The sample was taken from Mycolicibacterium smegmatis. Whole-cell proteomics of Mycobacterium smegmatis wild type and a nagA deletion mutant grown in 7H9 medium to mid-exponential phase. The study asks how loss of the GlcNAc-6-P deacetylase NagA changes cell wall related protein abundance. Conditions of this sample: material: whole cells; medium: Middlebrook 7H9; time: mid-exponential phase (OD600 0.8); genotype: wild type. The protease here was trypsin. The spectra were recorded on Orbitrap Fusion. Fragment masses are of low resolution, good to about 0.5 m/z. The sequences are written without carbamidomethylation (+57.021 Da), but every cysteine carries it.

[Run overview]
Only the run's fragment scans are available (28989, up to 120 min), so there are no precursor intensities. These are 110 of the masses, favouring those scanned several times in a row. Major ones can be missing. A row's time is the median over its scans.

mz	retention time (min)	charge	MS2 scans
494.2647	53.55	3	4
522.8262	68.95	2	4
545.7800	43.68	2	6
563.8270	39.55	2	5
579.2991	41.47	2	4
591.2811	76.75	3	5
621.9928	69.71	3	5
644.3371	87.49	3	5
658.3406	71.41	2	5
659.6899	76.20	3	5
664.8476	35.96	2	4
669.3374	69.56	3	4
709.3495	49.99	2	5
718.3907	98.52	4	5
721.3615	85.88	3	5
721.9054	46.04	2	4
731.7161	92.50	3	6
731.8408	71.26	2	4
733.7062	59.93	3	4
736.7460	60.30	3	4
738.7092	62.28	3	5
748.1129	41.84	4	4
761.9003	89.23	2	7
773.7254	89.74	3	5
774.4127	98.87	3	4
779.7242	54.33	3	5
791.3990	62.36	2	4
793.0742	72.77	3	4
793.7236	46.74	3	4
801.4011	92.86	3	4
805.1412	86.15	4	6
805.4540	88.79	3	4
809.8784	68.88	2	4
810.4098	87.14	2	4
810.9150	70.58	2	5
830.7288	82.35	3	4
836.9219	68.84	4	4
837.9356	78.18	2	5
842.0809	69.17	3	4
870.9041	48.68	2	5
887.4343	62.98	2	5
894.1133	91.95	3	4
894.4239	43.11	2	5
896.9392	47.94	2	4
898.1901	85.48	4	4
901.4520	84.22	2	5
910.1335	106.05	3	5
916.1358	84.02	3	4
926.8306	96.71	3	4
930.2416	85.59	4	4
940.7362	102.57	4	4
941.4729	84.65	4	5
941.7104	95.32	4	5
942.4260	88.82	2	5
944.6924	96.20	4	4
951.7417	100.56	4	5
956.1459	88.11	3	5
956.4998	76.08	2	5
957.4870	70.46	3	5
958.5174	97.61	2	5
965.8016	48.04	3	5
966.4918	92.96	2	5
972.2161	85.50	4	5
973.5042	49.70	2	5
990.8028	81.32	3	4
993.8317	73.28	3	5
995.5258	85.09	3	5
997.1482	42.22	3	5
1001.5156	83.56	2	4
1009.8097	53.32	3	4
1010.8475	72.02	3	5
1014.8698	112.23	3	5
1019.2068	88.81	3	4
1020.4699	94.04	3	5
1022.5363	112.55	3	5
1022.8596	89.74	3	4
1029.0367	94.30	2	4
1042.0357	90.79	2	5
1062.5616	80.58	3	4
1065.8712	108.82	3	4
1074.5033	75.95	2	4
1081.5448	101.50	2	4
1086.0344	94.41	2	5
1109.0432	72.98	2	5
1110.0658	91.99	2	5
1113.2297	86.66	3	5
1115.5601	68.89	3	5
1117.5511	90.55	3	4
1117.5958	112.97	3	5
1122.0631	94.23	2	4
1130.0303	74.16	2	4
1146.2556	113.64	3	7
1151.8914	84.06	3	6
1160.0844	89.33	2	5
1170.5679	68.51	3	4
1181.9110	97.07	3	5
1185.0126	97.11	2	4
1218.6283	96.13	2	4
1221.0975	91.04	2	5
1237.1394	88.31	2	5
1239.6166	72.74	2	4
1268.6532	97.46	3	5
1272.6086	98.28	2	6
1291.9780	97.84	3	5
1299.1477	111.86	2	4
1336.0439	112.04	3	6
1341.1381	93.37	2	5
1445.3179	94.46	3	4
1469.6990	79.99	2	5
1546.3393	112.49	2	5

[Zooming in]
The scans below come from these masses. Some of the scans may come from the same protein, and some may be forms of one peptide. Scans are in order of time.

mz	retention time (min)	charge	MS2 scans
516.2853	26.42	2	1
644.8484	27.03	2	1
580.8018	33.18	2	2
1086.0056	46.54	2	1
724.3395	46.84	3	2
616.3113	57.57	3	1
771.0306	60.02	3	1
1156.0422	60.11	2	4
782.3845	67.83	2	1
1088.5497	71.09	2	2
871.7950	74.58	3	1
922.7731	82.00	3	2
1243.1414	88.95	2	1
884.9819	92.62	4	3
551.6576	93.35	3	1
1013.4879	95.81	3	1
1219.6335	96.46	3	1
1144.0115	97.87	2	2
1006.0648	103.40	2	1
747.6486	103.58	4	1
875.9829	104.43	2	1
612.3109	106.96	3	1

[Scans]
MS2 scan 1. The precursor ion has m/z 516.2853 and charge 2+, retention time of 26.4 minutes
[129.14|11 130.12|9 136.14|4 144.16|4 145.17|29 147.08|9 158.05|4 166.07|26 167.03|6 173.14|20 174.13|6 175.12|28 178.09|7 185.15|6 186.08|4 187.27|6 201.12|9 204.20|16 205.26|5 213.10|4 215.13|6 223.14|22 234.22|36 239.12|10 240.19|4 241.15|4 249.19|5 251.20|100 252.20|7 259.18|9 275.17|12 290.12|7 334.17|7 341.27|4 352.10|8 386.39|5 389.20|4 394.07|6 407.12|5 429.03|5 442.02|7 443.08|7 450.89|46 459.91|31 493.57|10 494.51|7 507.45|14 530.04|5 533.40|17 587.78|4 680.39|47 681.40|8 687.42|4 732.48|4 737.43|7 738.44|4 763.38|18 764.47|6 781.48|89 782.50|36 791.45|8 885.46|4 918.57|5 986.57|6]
Best match: LHTFGTVTR [99%]
Source protein: Acyl-CoA dehydrogenase (fadE31, I7G9M9)
Peak annotations: [(158.05, "y1-NH3"), (175.12, "y1"), (223.14, "a2"), (239.12, "y4 2+"), (251.20, "b2"), (259.18, "y2-NH3"), (334.17, "b3-H2O"), (352.10, "b3"), (450.89, "y8-H2O 2+"), (459.91, "y8 2+"), (507.45, "precursor-H2O 2+"), (533.40, "y5"), (680.39, "y6"), (681.40, "y6 13C"), (763.38, "y7-H2O"), (781.48, "y7"), (782.50, "y7 13C"), (918.57, "y8")]

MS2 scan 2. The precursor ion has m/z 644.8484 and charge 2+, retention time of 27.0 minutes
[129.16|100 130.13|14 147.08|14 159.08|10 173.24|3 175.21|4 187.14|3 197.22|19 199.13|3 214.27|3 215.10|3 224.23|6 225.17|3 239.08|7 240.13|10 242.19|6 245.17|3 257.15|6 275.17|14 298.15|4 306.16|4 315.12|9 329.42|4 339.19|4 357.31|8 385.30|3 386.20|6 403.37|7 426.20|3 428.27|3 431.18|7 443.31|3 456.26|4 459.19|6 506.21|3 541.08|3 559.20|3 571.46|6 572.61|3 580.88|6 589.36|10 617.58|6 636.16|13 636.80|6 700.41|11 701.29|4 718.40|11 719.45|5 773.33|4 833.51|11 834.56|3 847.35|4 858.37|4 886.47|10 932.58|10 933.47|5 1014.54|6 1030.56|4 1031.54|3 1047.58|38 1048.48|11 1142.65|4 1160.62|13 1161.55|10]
Best match: KIDVDEWQKK [99%]
Source protein: Branched-chain-amino-acid aminotransferase (ilvE, A0R066)
Peak annotations: [(129.16, "y1-H2O"), (147.08, "y1"), (159.08, "imm. W"), (214.27, "a2"), (224.23, "b2-H2O"), (242.19, "b2"), (257.15, "y2-H2O"), (275.17, "y2"), (339.19, "b3-H2O"), (357.31, "b3"), (385.30, "y3-H2O"), (386.20, "y3-NH3"), (403.37, "y3"), (428.27, "a4"), (456.26, "b4"), (580.88, "y9 2+"), (589.36, "y4"), (636.16, "precursor-H2O 2+"), (700.41, "b6"), (701.29, "b6 13C"), (718.40, "y5"), (719.45, "y5 13C"), (833.51, "y6"), (834.56, "y6 13C"), (886.47, "b7"), (932.58, "y7"), (933.47, "y7 13C"), (1014.54, "b8"), (1030.56, "y8-NH3"), (1031.54, "y8-NH3 13C"), (1047.58, "y8"), (1048.48, "y8 13C"), (1160.62, "y9"), (1161.55, "y9 13C")]

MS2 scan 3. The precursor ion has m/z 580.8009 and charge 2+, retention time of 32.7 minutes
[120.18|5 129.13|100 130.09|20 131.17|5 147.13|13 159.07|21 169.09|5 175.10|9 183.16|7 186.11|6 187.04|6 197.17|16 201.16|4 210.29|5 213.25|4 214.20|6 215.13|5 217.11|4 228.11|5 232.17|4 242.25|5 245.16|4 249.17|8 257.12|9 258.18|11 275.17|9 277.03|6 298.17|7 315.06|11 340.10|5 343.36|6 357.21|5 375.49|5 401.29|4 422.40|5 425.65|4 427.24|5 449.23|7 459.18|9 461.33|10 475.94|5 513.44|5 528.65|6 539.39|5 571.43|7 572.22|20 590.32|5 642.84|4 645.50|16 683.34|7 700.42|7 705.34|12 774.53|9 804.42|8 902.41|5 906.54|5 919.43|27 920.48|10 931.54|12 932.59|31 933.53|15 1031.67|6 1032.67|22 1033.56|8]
Compared with scan 2, the neutral mass is about 128.10 Da lighter. Recurring here: that scan's b2, b3, b6 and y1. Moved by the same mass: that scan's y3 to 275.17 (y2 here), y4 to 461.33 (y3 here), y5 to 590.32 (y4 here), y6 to 705.34 (y5 here), y7 to 804.42 (y6 here).
Best match: KIDVDEWQK [99%]
Source protein: Branched-chain-amino-acid aminotransferase (ilvE, A0R066)
Peak annotations: [(129.13, "y1-H2O"), (147.13, "y1"), (159.07, "imm. W"), (214.20, "a2"), (242.25, "b2"), (257.12, "y2-H2O"), (258.18, "y2-NH3"), (275.17, "y2"), (340.10, "b3-NH3"), (357.21, "b3"), (461.33, "y3"), (571.43, "b5"), (590.32, "y4"), (683.34, "b6-NH3"), (700.42, "b6"), (705.34, "y5"), (804.42, "y6"), (902.41, "y7-NH3"), (919.43, "y7"), (920.48, "y7 13C"), (1032.67, "y8"), (1033.56, "y8 13C")]

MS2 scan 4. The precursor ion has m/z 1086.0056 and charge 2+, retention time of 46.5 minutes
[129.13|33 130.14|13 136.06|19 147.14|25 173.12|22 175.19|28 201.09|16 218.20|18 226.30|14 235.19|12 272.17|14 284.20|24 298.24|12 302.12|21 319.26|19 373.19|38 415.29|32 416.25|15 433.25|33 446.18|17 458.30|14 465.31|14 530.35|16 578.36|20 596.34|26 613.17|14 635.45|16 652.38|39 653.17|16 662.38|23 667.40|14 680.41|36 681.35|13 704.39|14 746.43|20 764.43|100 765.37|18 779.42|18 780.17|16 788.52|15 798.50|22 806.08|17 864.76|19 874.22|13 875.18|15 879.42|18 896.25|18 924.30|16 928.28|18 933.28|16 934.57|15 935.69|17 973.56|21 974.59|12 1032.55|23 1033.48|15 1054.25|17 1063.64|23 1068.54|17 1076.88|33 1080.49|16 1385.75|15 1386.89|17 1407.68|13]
Best match: TAEAIGHPEWAEDPAYNTAK [99%]
Source protein: Formyl-CoA:oxalate CoA-transferase (frc, I7G1A9)
Peak annotations: [(129.13, "y1-H2O"), (136.06, "imm. Y"), (147.14, "y1"), (173.12, "b2"), (218.20, "y2"), (284.20, "b3-H2O"), (302.12, "b3"), (319.26, "y3"), (373.19, "b4"), (415.29, "y4-H2O"), (433.25, "y4"), (458.30, "a5"), (578.36, "y5-H2O"), (596.34, "y5"), (652.38, "a7"), (662.38, "b7-H2O"), (667.40, "y6"), (680.41, "b7"), (681.35, "b7 13C"), (746.43, "y7-H2O or y13 2+"), (764.43, "y7"), (765.37, "y7 13C"), (788.52, "b15 2+"), (879.42, "y8"), (935.69, "y17 2+"), (1076.88, "precursor-H2O 2+"), (1407.68, "b13")]

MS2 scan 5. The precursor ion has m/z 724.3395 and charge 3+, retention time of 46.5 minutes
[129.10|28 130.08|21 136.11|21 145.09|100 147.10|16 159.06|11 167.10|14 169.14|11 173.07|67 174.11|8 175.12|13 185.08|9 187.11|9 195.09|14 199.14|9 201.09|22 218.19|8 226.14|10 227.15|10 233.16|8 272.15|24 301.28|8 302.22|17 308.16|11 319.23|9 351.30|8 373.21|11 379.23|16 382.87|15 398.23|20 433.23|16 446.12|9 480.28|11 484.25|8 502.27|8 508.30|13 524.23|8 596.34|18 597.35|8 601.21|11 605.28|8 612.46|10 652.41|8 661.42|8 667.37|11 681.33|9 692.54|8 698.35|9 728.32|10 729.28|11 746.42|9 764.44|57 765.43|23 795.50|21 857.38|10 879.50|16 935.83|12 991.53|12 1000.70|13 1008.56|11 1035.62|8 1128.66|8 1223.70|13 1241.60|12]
Same neutral mass as scan 4, at another charge and at about the same time. Recurring here: that scan's y1, y2, y3, y4, y5, y6, y7 and y8.
Best match: TAEAIGHPEWAEDPAYNTAK [99%]
Source protein: Formyl-CoA:oxalate CoA-transferase (frc, I7G1A9)
Peak annotations: [(129.10, "y1-H2O"), (136.11, "imm. Y"), (145.09, "a2"), (147.10, "y1"), (159.06, "imm. W"), (173.07, "b2"), (218.19, "y2"), (302.22, "b3 or y3-NH3"), (319.23, "y3"), (373.21, "b4"), (382.87, "y7 2+"), (433.23, "y4"), (596.34, "y5"), (597.35, "y5 13C"), (652.41, "a7"), (667.37, "y6"), (746.42, "y13 2+ or y7-H2O"), (764.44, "y7"), (765.43, "y7 13C"), (879.50, "y8"), (1008.56, "y9"), (1035.62, "y19 2+")]

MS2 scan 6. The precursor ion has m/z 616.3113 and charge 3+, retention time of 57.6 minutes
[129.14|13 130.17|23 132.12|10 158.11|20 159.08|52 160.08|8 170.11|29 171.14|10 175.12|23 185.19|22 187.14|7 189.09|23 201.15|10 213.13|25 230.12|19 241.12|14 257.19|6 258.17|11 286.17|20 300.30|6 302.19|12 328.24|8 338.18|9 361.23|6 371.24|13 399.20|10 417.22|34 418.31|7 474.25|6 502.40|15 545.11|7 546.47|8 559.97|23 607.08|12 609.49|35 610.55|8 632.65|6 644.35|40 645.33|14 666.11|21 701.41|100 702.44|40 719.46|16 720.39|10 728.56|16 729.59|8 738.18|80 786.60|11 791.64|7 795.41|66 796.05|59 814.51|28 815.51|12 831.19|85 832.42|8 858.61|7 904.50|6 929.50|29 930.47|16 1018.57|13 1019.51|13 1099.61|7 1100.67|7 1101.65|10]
Best match: WADGSIVSFRPEANAAR [99%]
Source protein: Branched-chain-amino-acid aminotransferase (ilvE, A0R066)
Peak annotations: [(158.11, "y1-NH3"), (159.08, "imm. W"), (175.12, "y1"), (187.14, "b3 2+"), (230.12, "a2"), (258.17, "b2"), (300.30, "y3-NH3"), (502.40, "y5"), (559.97, "y10 2+"), (609.49, "y11 2+"), (666.11, "y12 2+"), (728.56, "y7"), (729.59, "y7 13C"), (738.18, "y14 2+"), (786.60, "y15-H2O 2+"), (795.41, "y15 2+"), (831.19, "y16 2+"), (1100.67, "y10-H2O")]

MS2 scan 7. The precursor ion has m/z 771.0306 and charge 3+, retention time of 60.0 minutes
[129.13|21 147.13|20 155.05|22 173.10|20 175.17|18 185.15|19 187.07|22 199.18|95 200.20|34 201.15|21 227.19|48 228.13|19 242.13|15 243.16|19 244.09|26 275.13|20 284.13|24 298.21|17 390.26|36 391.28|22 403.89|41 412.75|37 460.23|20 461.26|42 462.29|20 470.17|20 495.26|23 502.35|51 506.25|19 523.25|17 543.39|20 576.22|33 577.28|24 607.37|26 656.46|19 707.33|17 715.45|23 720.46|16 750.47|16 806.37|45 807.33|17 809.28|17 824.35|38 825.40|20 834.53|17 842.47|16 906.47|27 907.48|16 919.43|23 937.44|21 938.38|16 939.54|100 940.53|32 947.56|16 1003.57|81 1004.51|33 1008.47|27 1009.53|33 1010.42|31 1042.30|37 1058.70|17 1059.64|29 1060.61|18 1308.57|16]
Best match: HHDGEFTIADGQPGEITM(+15.99)ALR [99%]
Source protein: Branched-chain-amino-acid aminotransferase (ilvE, A0R066)
Peak annotations: [(175.17, "y1"), (275.13, "b2"), (390.26, "b3"), (412.75, "b7 2+"), (502.35, "y9 2+"), (506.25, "y4"), (576.22, "b5"), (607.37, "y5"), (720.46, "y6"), (806.37, "b7-H2O"), (807.33, "b7-H2O 13C"), (824.35, "b7"), (825.40, "b7 13C"), (906.47, "y8"), (907.48, "y8 13C"), (919.43, "b8-H2O"), (937.44, "b8"), (1003.57, "y9"), (1004.51, "y9 13C"), (1008.47, "b9"), (1308.57, "b12")]

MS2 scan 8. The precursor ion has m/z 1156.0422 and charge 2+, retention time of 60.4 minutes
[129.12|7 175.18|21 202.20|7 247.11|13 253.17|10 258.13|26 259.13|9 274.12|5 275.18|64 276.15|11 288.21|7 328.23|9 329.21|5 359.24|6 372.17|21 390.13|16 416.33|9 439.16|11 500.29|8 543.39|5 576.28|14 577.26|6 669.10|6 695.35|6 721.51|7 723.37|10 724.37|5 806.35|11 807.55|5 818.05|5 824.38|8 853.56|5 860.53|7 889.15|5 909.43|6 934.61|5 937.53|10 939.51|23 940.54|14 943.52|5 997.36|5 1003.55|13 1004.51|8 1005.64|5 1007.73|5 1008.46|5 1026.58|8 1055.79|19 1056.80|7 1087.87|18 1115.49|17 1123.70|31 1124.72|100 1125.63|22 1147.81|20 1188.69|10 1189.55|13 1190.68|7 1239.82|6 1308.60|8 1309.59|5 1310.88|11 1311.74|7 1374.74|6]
The same neutral mass as scan 7, in a different charge state and at about the same time. Recurring here: scan 7's b3, b5, b7, b8, b9, b12, y1 and y9.
Best match: HHDGEFTIADGQPGEITM(+15.99)ALR [99%]
Source protein: Branched-chain-amino-acid aminotransferase (ilvE, A0R066)
Peak annotations: [(175.18, "y1"), (247.11, "a2"), (258.13, "b2-NH3"), (275.18, "b2"), (288.21, "y2"), (359.24, "y3"), (372.17, "b3-H2O"), (390.13, "b3"), (576.28, "b5"), (577.26, "b5 13C"), (695.35, "a6"), (723.37, "b6"), (724.37, "b6 13C"), (806.35, "b7-H2O"), (824.38, "b7"), (909.43, "a8"), (937.53, "b8"), (1003.55, "y9"), (1004.51, "y9 13C"), (1008.46, "b9"), (1087.87, "y20 2+"), (1123.70, "b10"), (1188.69, "y11"), (1308.60, "b12"), (1309.59, "b12 13C"), (1374.74, "y13")]

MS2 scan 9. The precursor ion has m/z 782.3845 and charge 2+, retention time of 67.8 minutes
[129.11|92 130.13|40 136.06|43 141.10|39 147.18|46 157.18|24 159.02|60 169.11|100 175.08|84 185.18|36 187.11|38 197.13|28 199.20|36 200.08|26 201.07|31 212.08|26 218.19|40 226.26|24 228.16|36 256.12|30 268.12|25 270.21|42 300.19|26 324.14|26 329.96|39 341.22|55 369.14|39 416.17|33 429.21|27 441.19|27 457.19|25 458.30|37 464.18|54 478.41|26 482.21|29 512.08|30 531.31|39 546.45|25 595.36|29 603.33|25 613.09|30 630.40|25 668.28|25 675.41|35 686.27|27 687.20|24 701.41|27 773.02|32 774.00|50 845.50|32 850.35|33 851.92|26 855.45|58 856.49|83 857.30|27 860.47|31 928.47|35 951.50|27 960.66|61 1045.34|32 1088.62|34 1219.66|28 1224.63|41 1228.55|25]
Best match: VSASMQDAVLNLCR [99%]
Source protein: Formyl-CoA:oxalate CoA-transferase (frc, I7G1A9)
Peak annotations: [(157.18, "y1-H2O"), (159.02, "a2"), (169.11, "b2-H2O"), (175.08, "y1"), (187.11, "b2"), (675.41, "y5"), (701.41, "b7-H2O"), (773.02, "precursor-H2O 2+"), (845.50, "y7"), (960.66, "y8"), (1088.62, "y9"), (1219.66, "y10")]

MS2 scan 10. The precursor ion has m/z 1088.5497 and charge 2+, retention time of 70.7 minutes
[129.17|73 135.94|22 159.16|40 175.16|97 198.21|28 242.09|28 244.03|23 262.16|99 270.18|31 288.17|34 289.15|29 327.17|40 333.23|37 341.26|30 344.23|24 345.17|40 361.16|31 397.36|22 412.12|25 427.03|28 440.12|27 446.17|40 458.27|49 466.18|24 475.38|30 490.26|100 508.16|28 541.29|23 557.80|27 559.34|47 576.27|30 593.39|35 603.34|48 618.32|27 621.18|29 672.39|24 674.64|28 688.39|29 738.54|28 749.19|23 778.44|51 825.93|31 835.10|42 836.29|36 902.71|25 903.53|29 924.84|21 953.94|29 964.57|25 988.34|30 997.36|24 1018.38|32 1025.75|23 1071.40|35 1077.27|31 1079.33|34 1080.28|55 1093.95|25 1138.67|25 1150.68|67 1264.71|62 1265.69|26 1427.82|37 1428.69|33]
Best match: YGGTEIKYNGEEYLILSAR [99%]
Source protein: Co-chaperonin GroES (groES, A0QSS3)
Peak annotations: [(175.16, "y1"), (333.23, "y3"), (361.16, "b4-H2O"), (446.17, "y4"), (490.26, "b5-H2O"), (508.16, "b5"), (541.29, "y5-H2O"), (559.34, "y5"), (603.34, "b6-H2O"), (672.39, "y6"), (778.44, "y13 2+"), (835.10, "y14 2+"), (964.57, "y8"), (1079.33, "precursor-H2O 2+"), (1150.68, "y10"), (1264.71, "y11"), (1265.69, "y11 13C"), (1427.82, "y12"), (1428.69, "y12 13C")]

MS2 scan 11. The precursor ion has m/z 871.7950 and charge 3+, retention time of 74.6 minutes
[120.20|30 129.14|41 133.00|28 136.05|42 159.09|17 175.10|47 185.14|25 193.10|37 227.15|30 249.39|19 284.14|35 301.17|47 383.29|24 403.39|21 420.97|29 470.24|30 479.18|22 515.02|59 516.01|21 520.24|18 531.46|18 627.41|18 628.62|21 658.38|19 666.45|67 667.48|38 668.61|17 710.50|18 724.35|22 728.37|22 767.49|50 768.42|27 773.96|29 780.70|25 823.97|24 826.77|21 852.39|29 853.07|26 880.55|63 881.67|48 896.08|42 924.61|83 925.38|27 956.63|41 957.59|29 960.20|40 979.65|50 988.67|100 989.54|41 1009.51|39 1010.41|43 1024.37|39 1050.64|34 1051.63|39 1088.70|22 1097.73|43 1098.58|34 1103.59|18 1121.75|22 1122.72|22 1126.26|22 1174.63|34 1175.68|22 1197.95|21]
Best match: KAGAGEITEVFACGTAAVITPVSHVK [99%]
Source protein: Branched-chain-amino-acid aminotransferase (ilvE, A0R066)
Peak annotations: [(120.20, "imm. F"), (129.14, "y1-H2O or b3 2+"), (193.10, "b5 2+"), (383.29, "y3"), (470.24, "y4"), (627.41, "b7"), (666.45, "y6"), (667.48, "y6 13C"), (710.50, "b8-H2O"), (728.37, "b8"), (767.49, "y7"), (768.42, "y7 13C"), (880.55, "y8"), (956.63, "b10"), (957.59, "b10 13C"), (979.65, "y9"), (1050.64, "y10"), (1103.59, "b11"), (1121.75, "y11"), (1174.63, "b12"), (1175.68, "b12 13C")]

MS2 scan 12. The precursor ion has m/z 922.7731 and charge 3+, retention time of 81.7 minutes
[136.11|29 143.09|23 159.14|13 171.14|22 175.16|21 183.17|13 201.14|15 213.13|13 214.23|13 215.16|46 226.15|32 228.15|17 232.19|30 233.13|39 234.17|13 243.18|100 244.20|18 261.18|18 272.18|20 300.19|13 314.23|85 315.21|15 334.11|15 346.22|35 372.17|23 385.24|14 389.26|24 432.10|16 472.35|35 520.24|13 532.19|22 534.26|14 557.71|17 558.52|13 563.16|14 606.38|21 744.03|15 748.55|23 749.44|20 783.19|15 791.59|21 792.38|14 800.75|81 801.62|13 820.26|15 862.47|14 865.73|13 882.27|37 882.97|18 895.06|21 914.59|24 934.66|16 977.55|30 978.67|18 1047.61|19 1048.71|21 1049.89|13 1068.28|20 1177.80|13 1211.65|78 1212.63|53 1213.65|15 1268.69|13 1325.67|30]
Best match: LEAVGYLEEYPQYPHGEFGDTVPR [99%]
Source protein: Formyl-CoA:oxalate CoA-transferase (frc, I7G1A9)
Peak annotations: [(136.11, "imm. Y"), (175.16, "y1"), (215.16, "a2"), (243.18, "b2"), (272.18, "y2"), (314.23, "b3"), (472.35, "y4"), (534.26, "y14 3+"), (606.38, "y11 2+"), (791.59, "y7 or y14-H2O 2+"), (800.75, "y14 2+"), (882.27, "y15 2+"), (977.55, "y9"), (978.67, "y9 13C"), (1177.80, "y20 2+"), (1211.65, "y11"), (1212.63, "y11 13C")]

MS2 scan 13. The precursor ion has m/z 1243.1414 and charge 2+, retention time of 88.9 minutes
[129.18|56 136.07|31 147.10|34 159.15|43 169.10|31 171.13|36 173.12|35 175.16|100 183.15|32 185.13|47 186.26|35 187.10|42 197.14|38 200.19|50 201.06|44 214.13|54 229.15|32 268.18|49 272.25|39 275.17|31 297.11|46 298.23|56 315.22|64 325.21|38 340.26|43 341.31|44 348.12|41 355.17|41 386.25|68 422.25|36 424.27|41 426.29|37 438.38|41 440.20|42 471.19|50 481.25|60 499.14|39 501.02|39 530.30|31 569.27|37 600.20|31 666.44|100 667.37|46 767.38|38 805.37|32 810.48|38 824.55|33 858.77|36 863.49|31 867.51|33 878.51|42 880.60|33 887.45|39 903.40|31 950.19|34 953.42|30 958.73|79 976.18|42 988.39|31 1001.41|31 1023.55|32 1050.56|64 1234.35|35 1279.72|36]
Compared with scan 11, this peptide measures about 128.09 Da lighter. The peaks in common include that scan's y6, y7 and y8.
Best match: AGAGEITEVFACGTAAVITPVSHVK [99%]
Source protein: Branched-chain-amino-acid aminotransferase (ilvE, A0R066)
Peak annotations: [(129.18, "b2 or y1-H2O"), (147.10, "y1"), (200.19, "b3"), (386.25, "b5"), (569.27, "y5"), (666.44, "y6"), (667.37, "y6 13C"), (767.38, "y7"), (810.48, "b9-H2O"), (880.60, "y8"), (1050.56, "y10 or y20 2+"), (1234.35, "precursor-H2O 2+"), (1279.72, "y13")]

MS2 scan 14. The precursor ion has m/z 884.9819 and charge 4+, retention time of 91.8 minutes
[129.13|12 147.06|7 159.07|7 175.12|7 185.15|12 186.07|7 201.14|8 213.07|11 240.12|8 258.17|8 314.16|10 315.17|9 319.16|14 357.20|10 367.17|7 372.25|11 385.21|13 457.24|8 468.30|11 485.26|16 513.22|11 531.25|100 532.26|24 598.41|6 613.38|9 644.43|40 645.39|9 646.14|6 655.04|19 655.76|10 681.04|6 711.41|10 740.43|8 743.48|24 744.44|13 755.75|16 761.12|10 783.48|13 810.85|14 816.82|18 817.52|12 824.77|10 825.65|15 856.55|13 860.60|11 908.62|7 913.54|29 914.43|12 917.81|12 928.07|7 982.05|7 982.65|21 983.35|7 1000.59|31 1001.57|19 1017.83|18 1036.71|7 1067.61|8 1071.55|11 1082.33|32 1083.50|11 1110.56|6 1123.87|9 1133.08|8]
Best match: ASVNIKPLEDKILVQANEAETTTASGLVIPDTAK [99%]
Source protein: Co-chaperonin GroES (groES, A0QSS3)
Peak annotations: [(129.13, "y1-H2O"), (147.06, "y1"), (159.07, "b2"), (201.14, "y2-NH3"), (240.12, "b3-H2O"), (258.17, "b3"), (319.16, "y3"), (372.25, "b4 or y7 2+"), (468.30, "b5-NH3"), (485.26, "b5"), (531.25, "y5"), (532.26, "y5 13C"), (598.41, "b11 2+"), (613.38, "b6"), (644.43, "y6"), (645.39, "y6 13C"), (655.04, "b12 2+ or b18 3+"), (711.41, "b13 2+"), (743.48, "y7"), (744.44, "y7 13C"), (755.75, "b21 3+"), (761.12, "b14 2+"), (856.55, "y8"), (860.60, "b16 2+"), (908.62, "b17-H2O 2+"), (913.54, "y9"), (914.43, "y9 13C"), (917.81, "b17 2+"), (982.05, "b18 2+"), (1000.59, "y10"), (1001.57, "y10 13C"), (1017.83, "b19 2+"), (1067.61, "b10"), (1071.55, "y11"), (1082.33, "b20 2+"), (1133.08, "b21 2+")]

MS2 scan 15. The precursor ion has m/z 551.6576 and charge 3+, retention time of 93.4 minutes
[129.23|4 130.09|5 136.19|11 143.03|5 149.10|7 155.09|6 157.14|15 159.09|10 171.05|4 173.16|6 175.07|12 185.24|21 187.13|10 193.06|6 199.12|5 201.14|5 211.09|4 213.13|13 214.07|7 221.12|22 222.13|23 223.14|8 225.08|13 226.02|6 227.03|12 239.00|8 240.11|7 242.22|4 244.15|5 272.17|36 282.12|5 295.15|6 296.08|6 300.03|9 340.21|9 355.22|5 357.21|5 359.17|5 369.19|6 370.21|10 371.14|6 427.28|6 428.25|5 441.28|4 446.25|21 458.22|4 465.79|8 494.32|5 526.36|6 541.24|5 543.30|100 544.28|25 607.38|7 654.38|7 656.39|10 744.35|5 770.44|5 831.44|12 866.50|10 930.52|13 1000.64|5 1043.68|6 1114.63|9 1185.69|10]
Best match: LVTPELSGSLLPGITR [90%]
Source protein: Branched-chain-amino-acid aminotransferase (ilvE, A0R066)
Peak annotations: [(157.14, "y1-H2O"), (175.07, "y1"), (185.24, "a2"), (213.13, "b2"), (272.17, "y5 2+"), (296.08, "b3-H2O"), (446.25, "y4"), (526.36, "y5-NH3"), (543.30, "y5"), (544.28, "y5 13C"), (656.39, "y6"), (770.44, "y15 2+"), (866.50, "b9-H2O"), (1000.64, "y10")]

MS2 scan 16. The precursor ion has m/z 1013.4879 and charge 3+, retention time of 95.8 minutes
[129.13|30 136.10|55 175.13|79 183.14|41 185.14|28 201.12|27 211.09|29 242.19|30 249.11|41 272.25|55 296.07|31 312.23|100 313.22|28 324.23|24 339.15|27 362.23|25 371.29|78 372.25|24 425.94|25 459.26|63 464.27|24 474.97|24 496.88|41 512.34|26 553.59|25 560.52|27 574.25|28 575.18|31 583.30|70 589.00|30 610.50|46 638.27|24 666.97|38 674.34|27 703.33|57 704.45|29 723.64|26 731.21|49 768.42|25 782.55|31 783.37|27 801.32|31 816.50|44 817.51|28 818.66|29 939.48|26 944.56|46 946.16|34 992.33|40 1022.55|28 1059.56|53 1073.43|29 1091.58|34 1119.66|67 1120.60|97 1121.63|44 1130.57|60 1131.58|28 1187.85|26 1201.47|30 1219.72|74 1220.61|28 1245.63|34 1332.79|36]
Best match: GAPLLGEHTDEVLAGLGYDADQIEDFHR [99%]
Source protein: Formyl-CoA:oxalate CoA-transferase (frc, I7G1A9)
Peak annotations: [(129.13, "b2"), (136.10, "imm. Y"), (175.13, "y1"), (312.23, "y2"), (339.15, "b4"), (459.26, "y3"), (574.25, "y4"), (610.50, "b12 2+"), (638.27, "b7"), (666.97, "b13 2+"), (703.33, "y5"), (704.45, "y5 13C"), (731.21, "b15 2+"), (801.32, "y21 3+"), (816.50, "y6"), (817.51, "y6 13C"), (818.66, "y14 2+"), (944.56, "y7"), (946.16, "b19-H2O 2+"), (1059.56, "y8"), (1120.60, "b11"), (1121.63, "b11 13C"), (1130.57, "y9"), (1131.58, "y9 13C"), (1201.47, "y21 2+"), (1219.72, "b12"), (1220.61, "b12 13C"), (1245.63, "y10"), (1332.79, "b13")]

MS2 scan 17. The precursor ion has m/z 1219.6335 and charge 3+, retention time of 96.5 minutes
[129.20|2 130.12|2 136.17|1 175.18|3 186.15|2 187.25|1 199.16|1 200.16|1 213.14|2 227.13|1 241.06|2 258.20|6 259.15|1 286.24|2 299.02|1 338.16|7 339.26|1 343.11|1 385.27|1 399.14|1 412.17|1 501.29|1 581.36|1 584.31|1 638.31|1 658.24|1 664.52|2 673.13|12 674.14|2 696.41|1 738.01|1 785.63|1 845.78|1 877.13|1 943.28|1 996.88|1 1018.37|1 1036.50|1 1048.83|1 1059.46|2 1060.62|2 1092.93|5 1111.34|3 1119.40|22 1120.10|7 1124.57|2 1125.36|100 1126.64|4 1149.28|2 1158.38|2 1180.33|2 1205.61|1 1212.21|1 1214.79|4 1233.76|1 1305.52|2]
Best match: WVPPAGGEESLYLRPFVIATEPGLGVRPSNEYR [90%]
Source protein: Branched-chain-amino-acid aminotransferase (ilvE, A0R066)
Peak annotations: [(175.18, "y1"), (258.20, "a2"), (286.24, "b2"), (338.16, "y2"), (673.13, "y12 2+"), (1060.62, "y9-NH3"), (1092.93, "b20 2+")]

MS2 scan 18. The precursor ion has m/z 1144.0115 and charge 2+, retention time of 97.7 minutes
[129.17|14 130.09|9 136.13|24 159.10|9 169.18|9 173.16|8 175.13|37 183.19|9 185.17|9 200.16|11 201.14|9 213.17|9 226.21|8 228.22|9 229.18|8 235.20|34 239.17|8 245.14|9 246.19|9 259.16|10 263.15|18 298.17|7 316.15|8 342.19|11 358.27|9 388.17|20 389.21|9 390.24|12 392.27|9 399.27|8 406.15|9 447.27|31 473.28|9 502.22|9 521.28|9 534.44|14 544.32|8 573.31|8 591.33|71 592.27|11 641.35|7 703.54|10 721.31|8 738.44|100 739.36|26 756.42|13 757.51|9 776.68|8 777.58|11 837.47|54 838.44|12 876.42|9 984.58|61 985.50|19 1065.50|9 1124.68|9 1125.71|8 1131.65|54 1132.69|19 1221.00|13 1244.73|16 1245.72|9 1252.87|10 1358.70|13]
Best match: YVEEM(+15.99)GGM(+15.99)NLFFVFGSGGSAR [99%]
Source protein: Branched-chain-amino-acid aminotransferase (ilvE, A0R066)
Peak annotations: [(175.13, "y1"), (228.22, "y2-H2O"), (235.20, "a2"), (245.14, "b2-H2O"), (246.19, "y2"), (263.15, "b2"), (316.15, "y3-NH3"), (390.24, "y4"), (392.27, "b3"), (447.27, "y5"), (521.28, "b4"), (534.44, "y6"), (573.31, "y7-H2O"), (591.33, "y7"), (592.27, "y7 13C"), (721.31, "y8-NH3"), (738.44, "y8"), (739.36, "y8 13C"), (837.47, "y9"), (838.44, "y9 13C"), (984.58, "y10"), (985.50, "y10 13C"), (1131.65, "y11"), (1132.69, "y11 13C"), (1244.73, "y12"), (1245.72, "y12 13C"), (1358.70, "y13")]

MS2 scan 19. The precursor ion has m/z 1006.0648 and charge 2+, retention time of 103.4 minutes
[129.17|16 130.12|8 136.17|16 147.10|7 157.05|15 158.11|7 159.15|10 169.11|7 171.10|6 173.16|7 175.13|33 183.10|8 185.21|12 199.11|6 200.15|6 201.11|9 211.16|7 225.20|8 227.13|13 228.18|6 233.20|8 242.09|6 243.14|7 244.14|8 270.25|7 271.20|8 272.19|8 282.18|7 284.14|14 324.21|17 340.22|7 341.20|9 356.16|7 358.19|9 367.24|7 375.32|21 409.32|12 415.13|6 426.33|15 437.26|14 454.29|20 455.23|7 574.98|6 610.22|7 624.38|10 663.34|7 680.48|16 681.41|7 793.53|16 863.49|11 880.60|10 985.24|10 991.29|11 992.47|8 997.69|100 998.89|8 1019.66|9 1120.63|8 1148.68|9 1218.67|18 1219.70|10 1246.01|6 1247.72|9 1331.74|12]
Best match: RLAIPELPEEVFIESLR [99%]
Source protein: Branched-chain-amino-acid aminotransferase (ilvE, A0R066)
Peak annotations: [(129.17, "a1"), (157.05, "y1-H2O"), (175.13, "y1"), (242.09, "a2"), (271.20, "y2-NH3"), (324.21, "b3-NH3"), (341.20, "b3"), (358.19, "y3-NH3"), (375.32, "y3"), (426.33, "a4"), (437.26, "b4-NH3"), (454.29, "b4"), (455.23, "b4 13C"), (574.98, "b10 2+"), (624.38, "b11 2+"), (663.34, "b6-NH3"), (680.48, "b6"), (681.41, "b6 13C"), (793.53, "b7"), (863.49, "y7"), (1019.66, "b9"), (1120.63, "a10"), (1148.68, "b10"), (1218.67, "y10"), (1219.70, "y10 13C"), (1247.72, "b11"), (1331.74, "y11")]

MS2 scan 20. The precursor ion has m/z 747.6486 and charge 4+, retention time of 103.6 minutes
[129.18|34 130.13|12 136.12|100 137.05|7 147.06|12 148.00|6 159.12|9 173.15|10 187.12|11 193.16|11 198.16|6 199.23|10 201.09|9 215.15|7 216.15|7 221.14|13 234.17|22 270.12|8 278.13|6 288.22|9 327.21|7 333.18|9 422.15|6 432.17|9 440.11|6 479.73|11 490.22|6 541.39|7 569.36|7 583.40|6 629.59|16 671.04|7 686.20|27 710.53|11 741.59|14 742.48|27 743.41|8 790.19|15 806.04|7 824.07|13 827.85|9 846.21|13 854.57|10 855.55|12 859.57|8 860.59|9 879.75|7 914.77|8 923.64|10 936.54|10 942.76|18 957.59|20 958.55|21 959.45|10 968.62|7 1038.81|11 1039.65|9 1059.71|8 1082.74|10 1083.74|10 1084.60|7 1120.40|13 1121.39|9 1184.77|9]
Best match: YGGTEIKYNGEEYLILSARDVLAVVSK [99%]
Source protein: Co-chaperonin GroES (groES, A0QSS3)
Peak annotations: [(129.18, "y1-H2O"), (136.12, "imm. Y"), (147.06, "y1"), (193.16, "a2"), (221.14, "b2"), (234.17, "y2"), (278.13, "b3"), (333.18, "y3"), (432.17, "y4"), (490.22, "b5-H2O"), (629.59, "y12 2+"), (686.20, "y13 2+"), (742.48, "y14 2+"), (824.07, "y15 2+"), (827.85, "y22 3+"), (968.62, "y9-H2O"), (1038.81, "y19 2+"), (1120.40, "y20 2+")]

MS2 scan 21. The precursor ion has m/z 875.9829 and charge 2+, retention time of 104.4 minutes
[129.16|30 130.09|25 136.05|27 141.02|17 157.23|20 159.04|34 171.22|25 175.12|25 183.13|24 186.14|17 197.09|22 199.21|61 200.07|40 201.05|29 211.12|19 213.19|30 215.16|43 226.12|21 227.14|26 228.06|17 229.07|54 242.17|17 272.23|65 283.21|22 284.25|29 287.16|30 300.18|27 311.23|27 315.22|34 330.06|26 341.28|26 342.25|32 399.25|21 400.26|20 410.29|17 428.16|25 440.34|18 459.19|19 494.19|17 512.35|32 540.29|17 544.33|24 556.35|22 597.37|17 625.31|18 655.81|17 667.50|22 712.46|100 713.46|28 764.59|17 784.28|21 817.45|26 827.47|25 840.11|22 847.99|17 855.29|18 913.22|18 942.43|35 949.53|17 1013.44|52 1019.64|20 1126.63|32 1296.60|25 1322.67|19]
Best match: EVLLGLLADDPTLEPR [99%]
Source protein: RecBCD enzyme subunit RecC (recC, A0QS30)
Peak annotations: [(157.23, "y1-H2O"), (175.12, "y1"), (211.12, "b2-H2O"), (229.07, "b2"), (272.23, "y2"), (342.25, "b3"), (512.35, "b5"), (597.37, "y5-H2O or a6"), (625.31, "b6"), (712.46, "y6"), (713.46, "y6 13C"), (827.47, "y7"), (942.43, "y8"), (1013.44, "y9"), (1126.63, "y10"), (1296.60, "y12")]

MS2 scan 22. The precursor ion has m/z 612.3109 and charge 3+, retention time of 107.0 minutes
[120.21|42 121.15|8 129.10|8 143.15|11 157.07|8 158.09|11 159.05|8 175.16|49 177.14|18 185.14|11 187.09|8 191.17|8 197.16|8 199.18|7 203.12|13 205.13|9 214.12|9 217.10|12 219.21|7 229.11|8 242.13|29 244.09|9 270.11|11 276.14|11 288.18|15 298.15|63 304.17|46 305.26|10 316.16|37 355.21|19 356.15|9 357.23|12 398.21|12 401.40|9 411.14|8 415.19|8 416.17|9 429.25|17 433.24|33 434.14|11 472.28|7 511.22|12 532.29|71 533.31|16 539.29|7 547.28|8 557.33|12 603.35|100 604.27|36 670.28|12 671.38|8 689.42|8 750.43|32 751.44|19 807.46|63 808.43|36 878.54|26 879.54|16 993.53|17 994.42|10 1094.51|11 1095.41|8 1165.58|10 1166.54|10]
Best match: DSLLQLATDAGFAVEER [99%]
Source protein: Branched-chain-amino-acid aminotransferase (ilvE, A0R066)
Peak annotations: [(120.21, "imm. F"), (157.07, "y1-H2O"), (158.09, "y1-NH3"), (175.16, "y1"), (185.14, "b2-H2O"), (203.12, "b2"), (217.10, "y3 2+"), (288.18, "a3"), (298.15, "b3-H2O"), (304.17, "y2"), (316.16, "b3"), (411.14, "b4-H2O"), (415.19, "y3-H2O"), (416.17, "y3-NH3"), (429.25, "b4"), (433.24, "y3"), (434.14, "y3 13C"), (532.29, "y4"), (533.31, "y4 13C"), (557.33, "b5"), (603.35, "y5"), (604.27, "y5 13C"), (670.28, "b6"), (750.43, "y6"), (751.44, "y6 13C"), (807.46, "y7"), (808.43, "y7 13C"), (878.54, "y8"), (879.54, "y8 13C"), (993.53, "y9"), (994.42, "y9 13C"), (1094.51, "y10"), (1095.41, "y10 13C"), (1165.58, "y11")]

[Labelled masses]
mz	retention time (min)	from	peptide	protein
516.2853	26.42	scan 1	LHTFGTVTR	fadE31
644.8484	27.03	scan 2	KIDVDEWQKK	ilvE
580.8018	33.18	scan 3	KIDVDEWQK	ilvE
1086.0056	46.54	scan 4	TAEAIGHPEWAEDPAYNTAK	frc
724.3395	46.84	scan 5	TAEAIGHPEWAEDPAYNTAK	frc
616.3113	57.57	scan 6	WADGSIVSFRPEANAAR	ilvE
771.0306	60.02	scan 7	HHDGEFTIADGQPGEITM(+15.99)ALR	ilvE
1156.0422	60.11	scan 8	HHDGEFTIADGQPGEITM(+15.99)ALR	ilvE
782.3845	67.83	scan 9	VSASMQDAVLNLCR	frc
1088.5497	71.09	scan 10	YGGTEIKYNGEEYLILSAR	groES
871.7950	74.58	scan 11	KAGAGEITEVFACGTAAVITPVSHVK	ilvE
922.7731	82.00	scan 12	LEAVGYLEEYPQYPHGEFGDTVPR	frc
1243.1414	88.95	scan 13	AGAGEITEVFACGTAAVITPVSHVK	ilvE
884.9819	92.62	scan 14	ASVNIKPLEDKILVQANEAETTTASGLVIPDTAK	groES
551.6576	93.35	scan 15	LVTPELSGSLLPGITR	ilvE
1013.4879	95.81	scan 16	GAPLLGEHTDEVLAGLGYDADQIEDFHR	frc
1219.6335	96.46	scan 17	WVPPAGGEESLYLRPFVIATEPGLGVRPSNEYR	ilvE
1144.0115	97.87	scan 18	YVEEM(+15.99)GGM(+15.99)NLFFVFGSGGSAR	ilvE
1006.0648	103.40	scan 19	RLAIPELPEEVFIESLR	ilvE
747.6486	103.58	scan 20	YGGTEIKYNGEEYLILSARDVLAVVSK	groES
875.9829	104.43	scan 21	EVLLGLLADDPTLEPR	recC
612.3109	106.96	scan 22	DSLLQLATDAGFAVEER	ilvE

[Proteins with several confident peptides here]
- Scans 2, 3, 6, 7, 8, 11, 13, 15, 17, 18, 19 and 22: 11 peptides of Branched-chain-amino-acid aminotransferase (ilvE, A0R066). These scans cover residues 85-101, 108-124, 133-165 and 237-346 of its 368 residues.
- Scans 4, 5, 9, 12 and 16: 4 peptides of Formyl-CoA:oxalate CoA-transferase (frc, I7G1A9). These scans cover residues 221-234, 243-266, 305-324 and 410-437 of its 444 residues.
- Scans 10, 14 and 20: 3 peptides of Co-chaperonin GroES (groES, A0QSS3). These scans cover residues 2-35 and 74-100 of its 100 residues.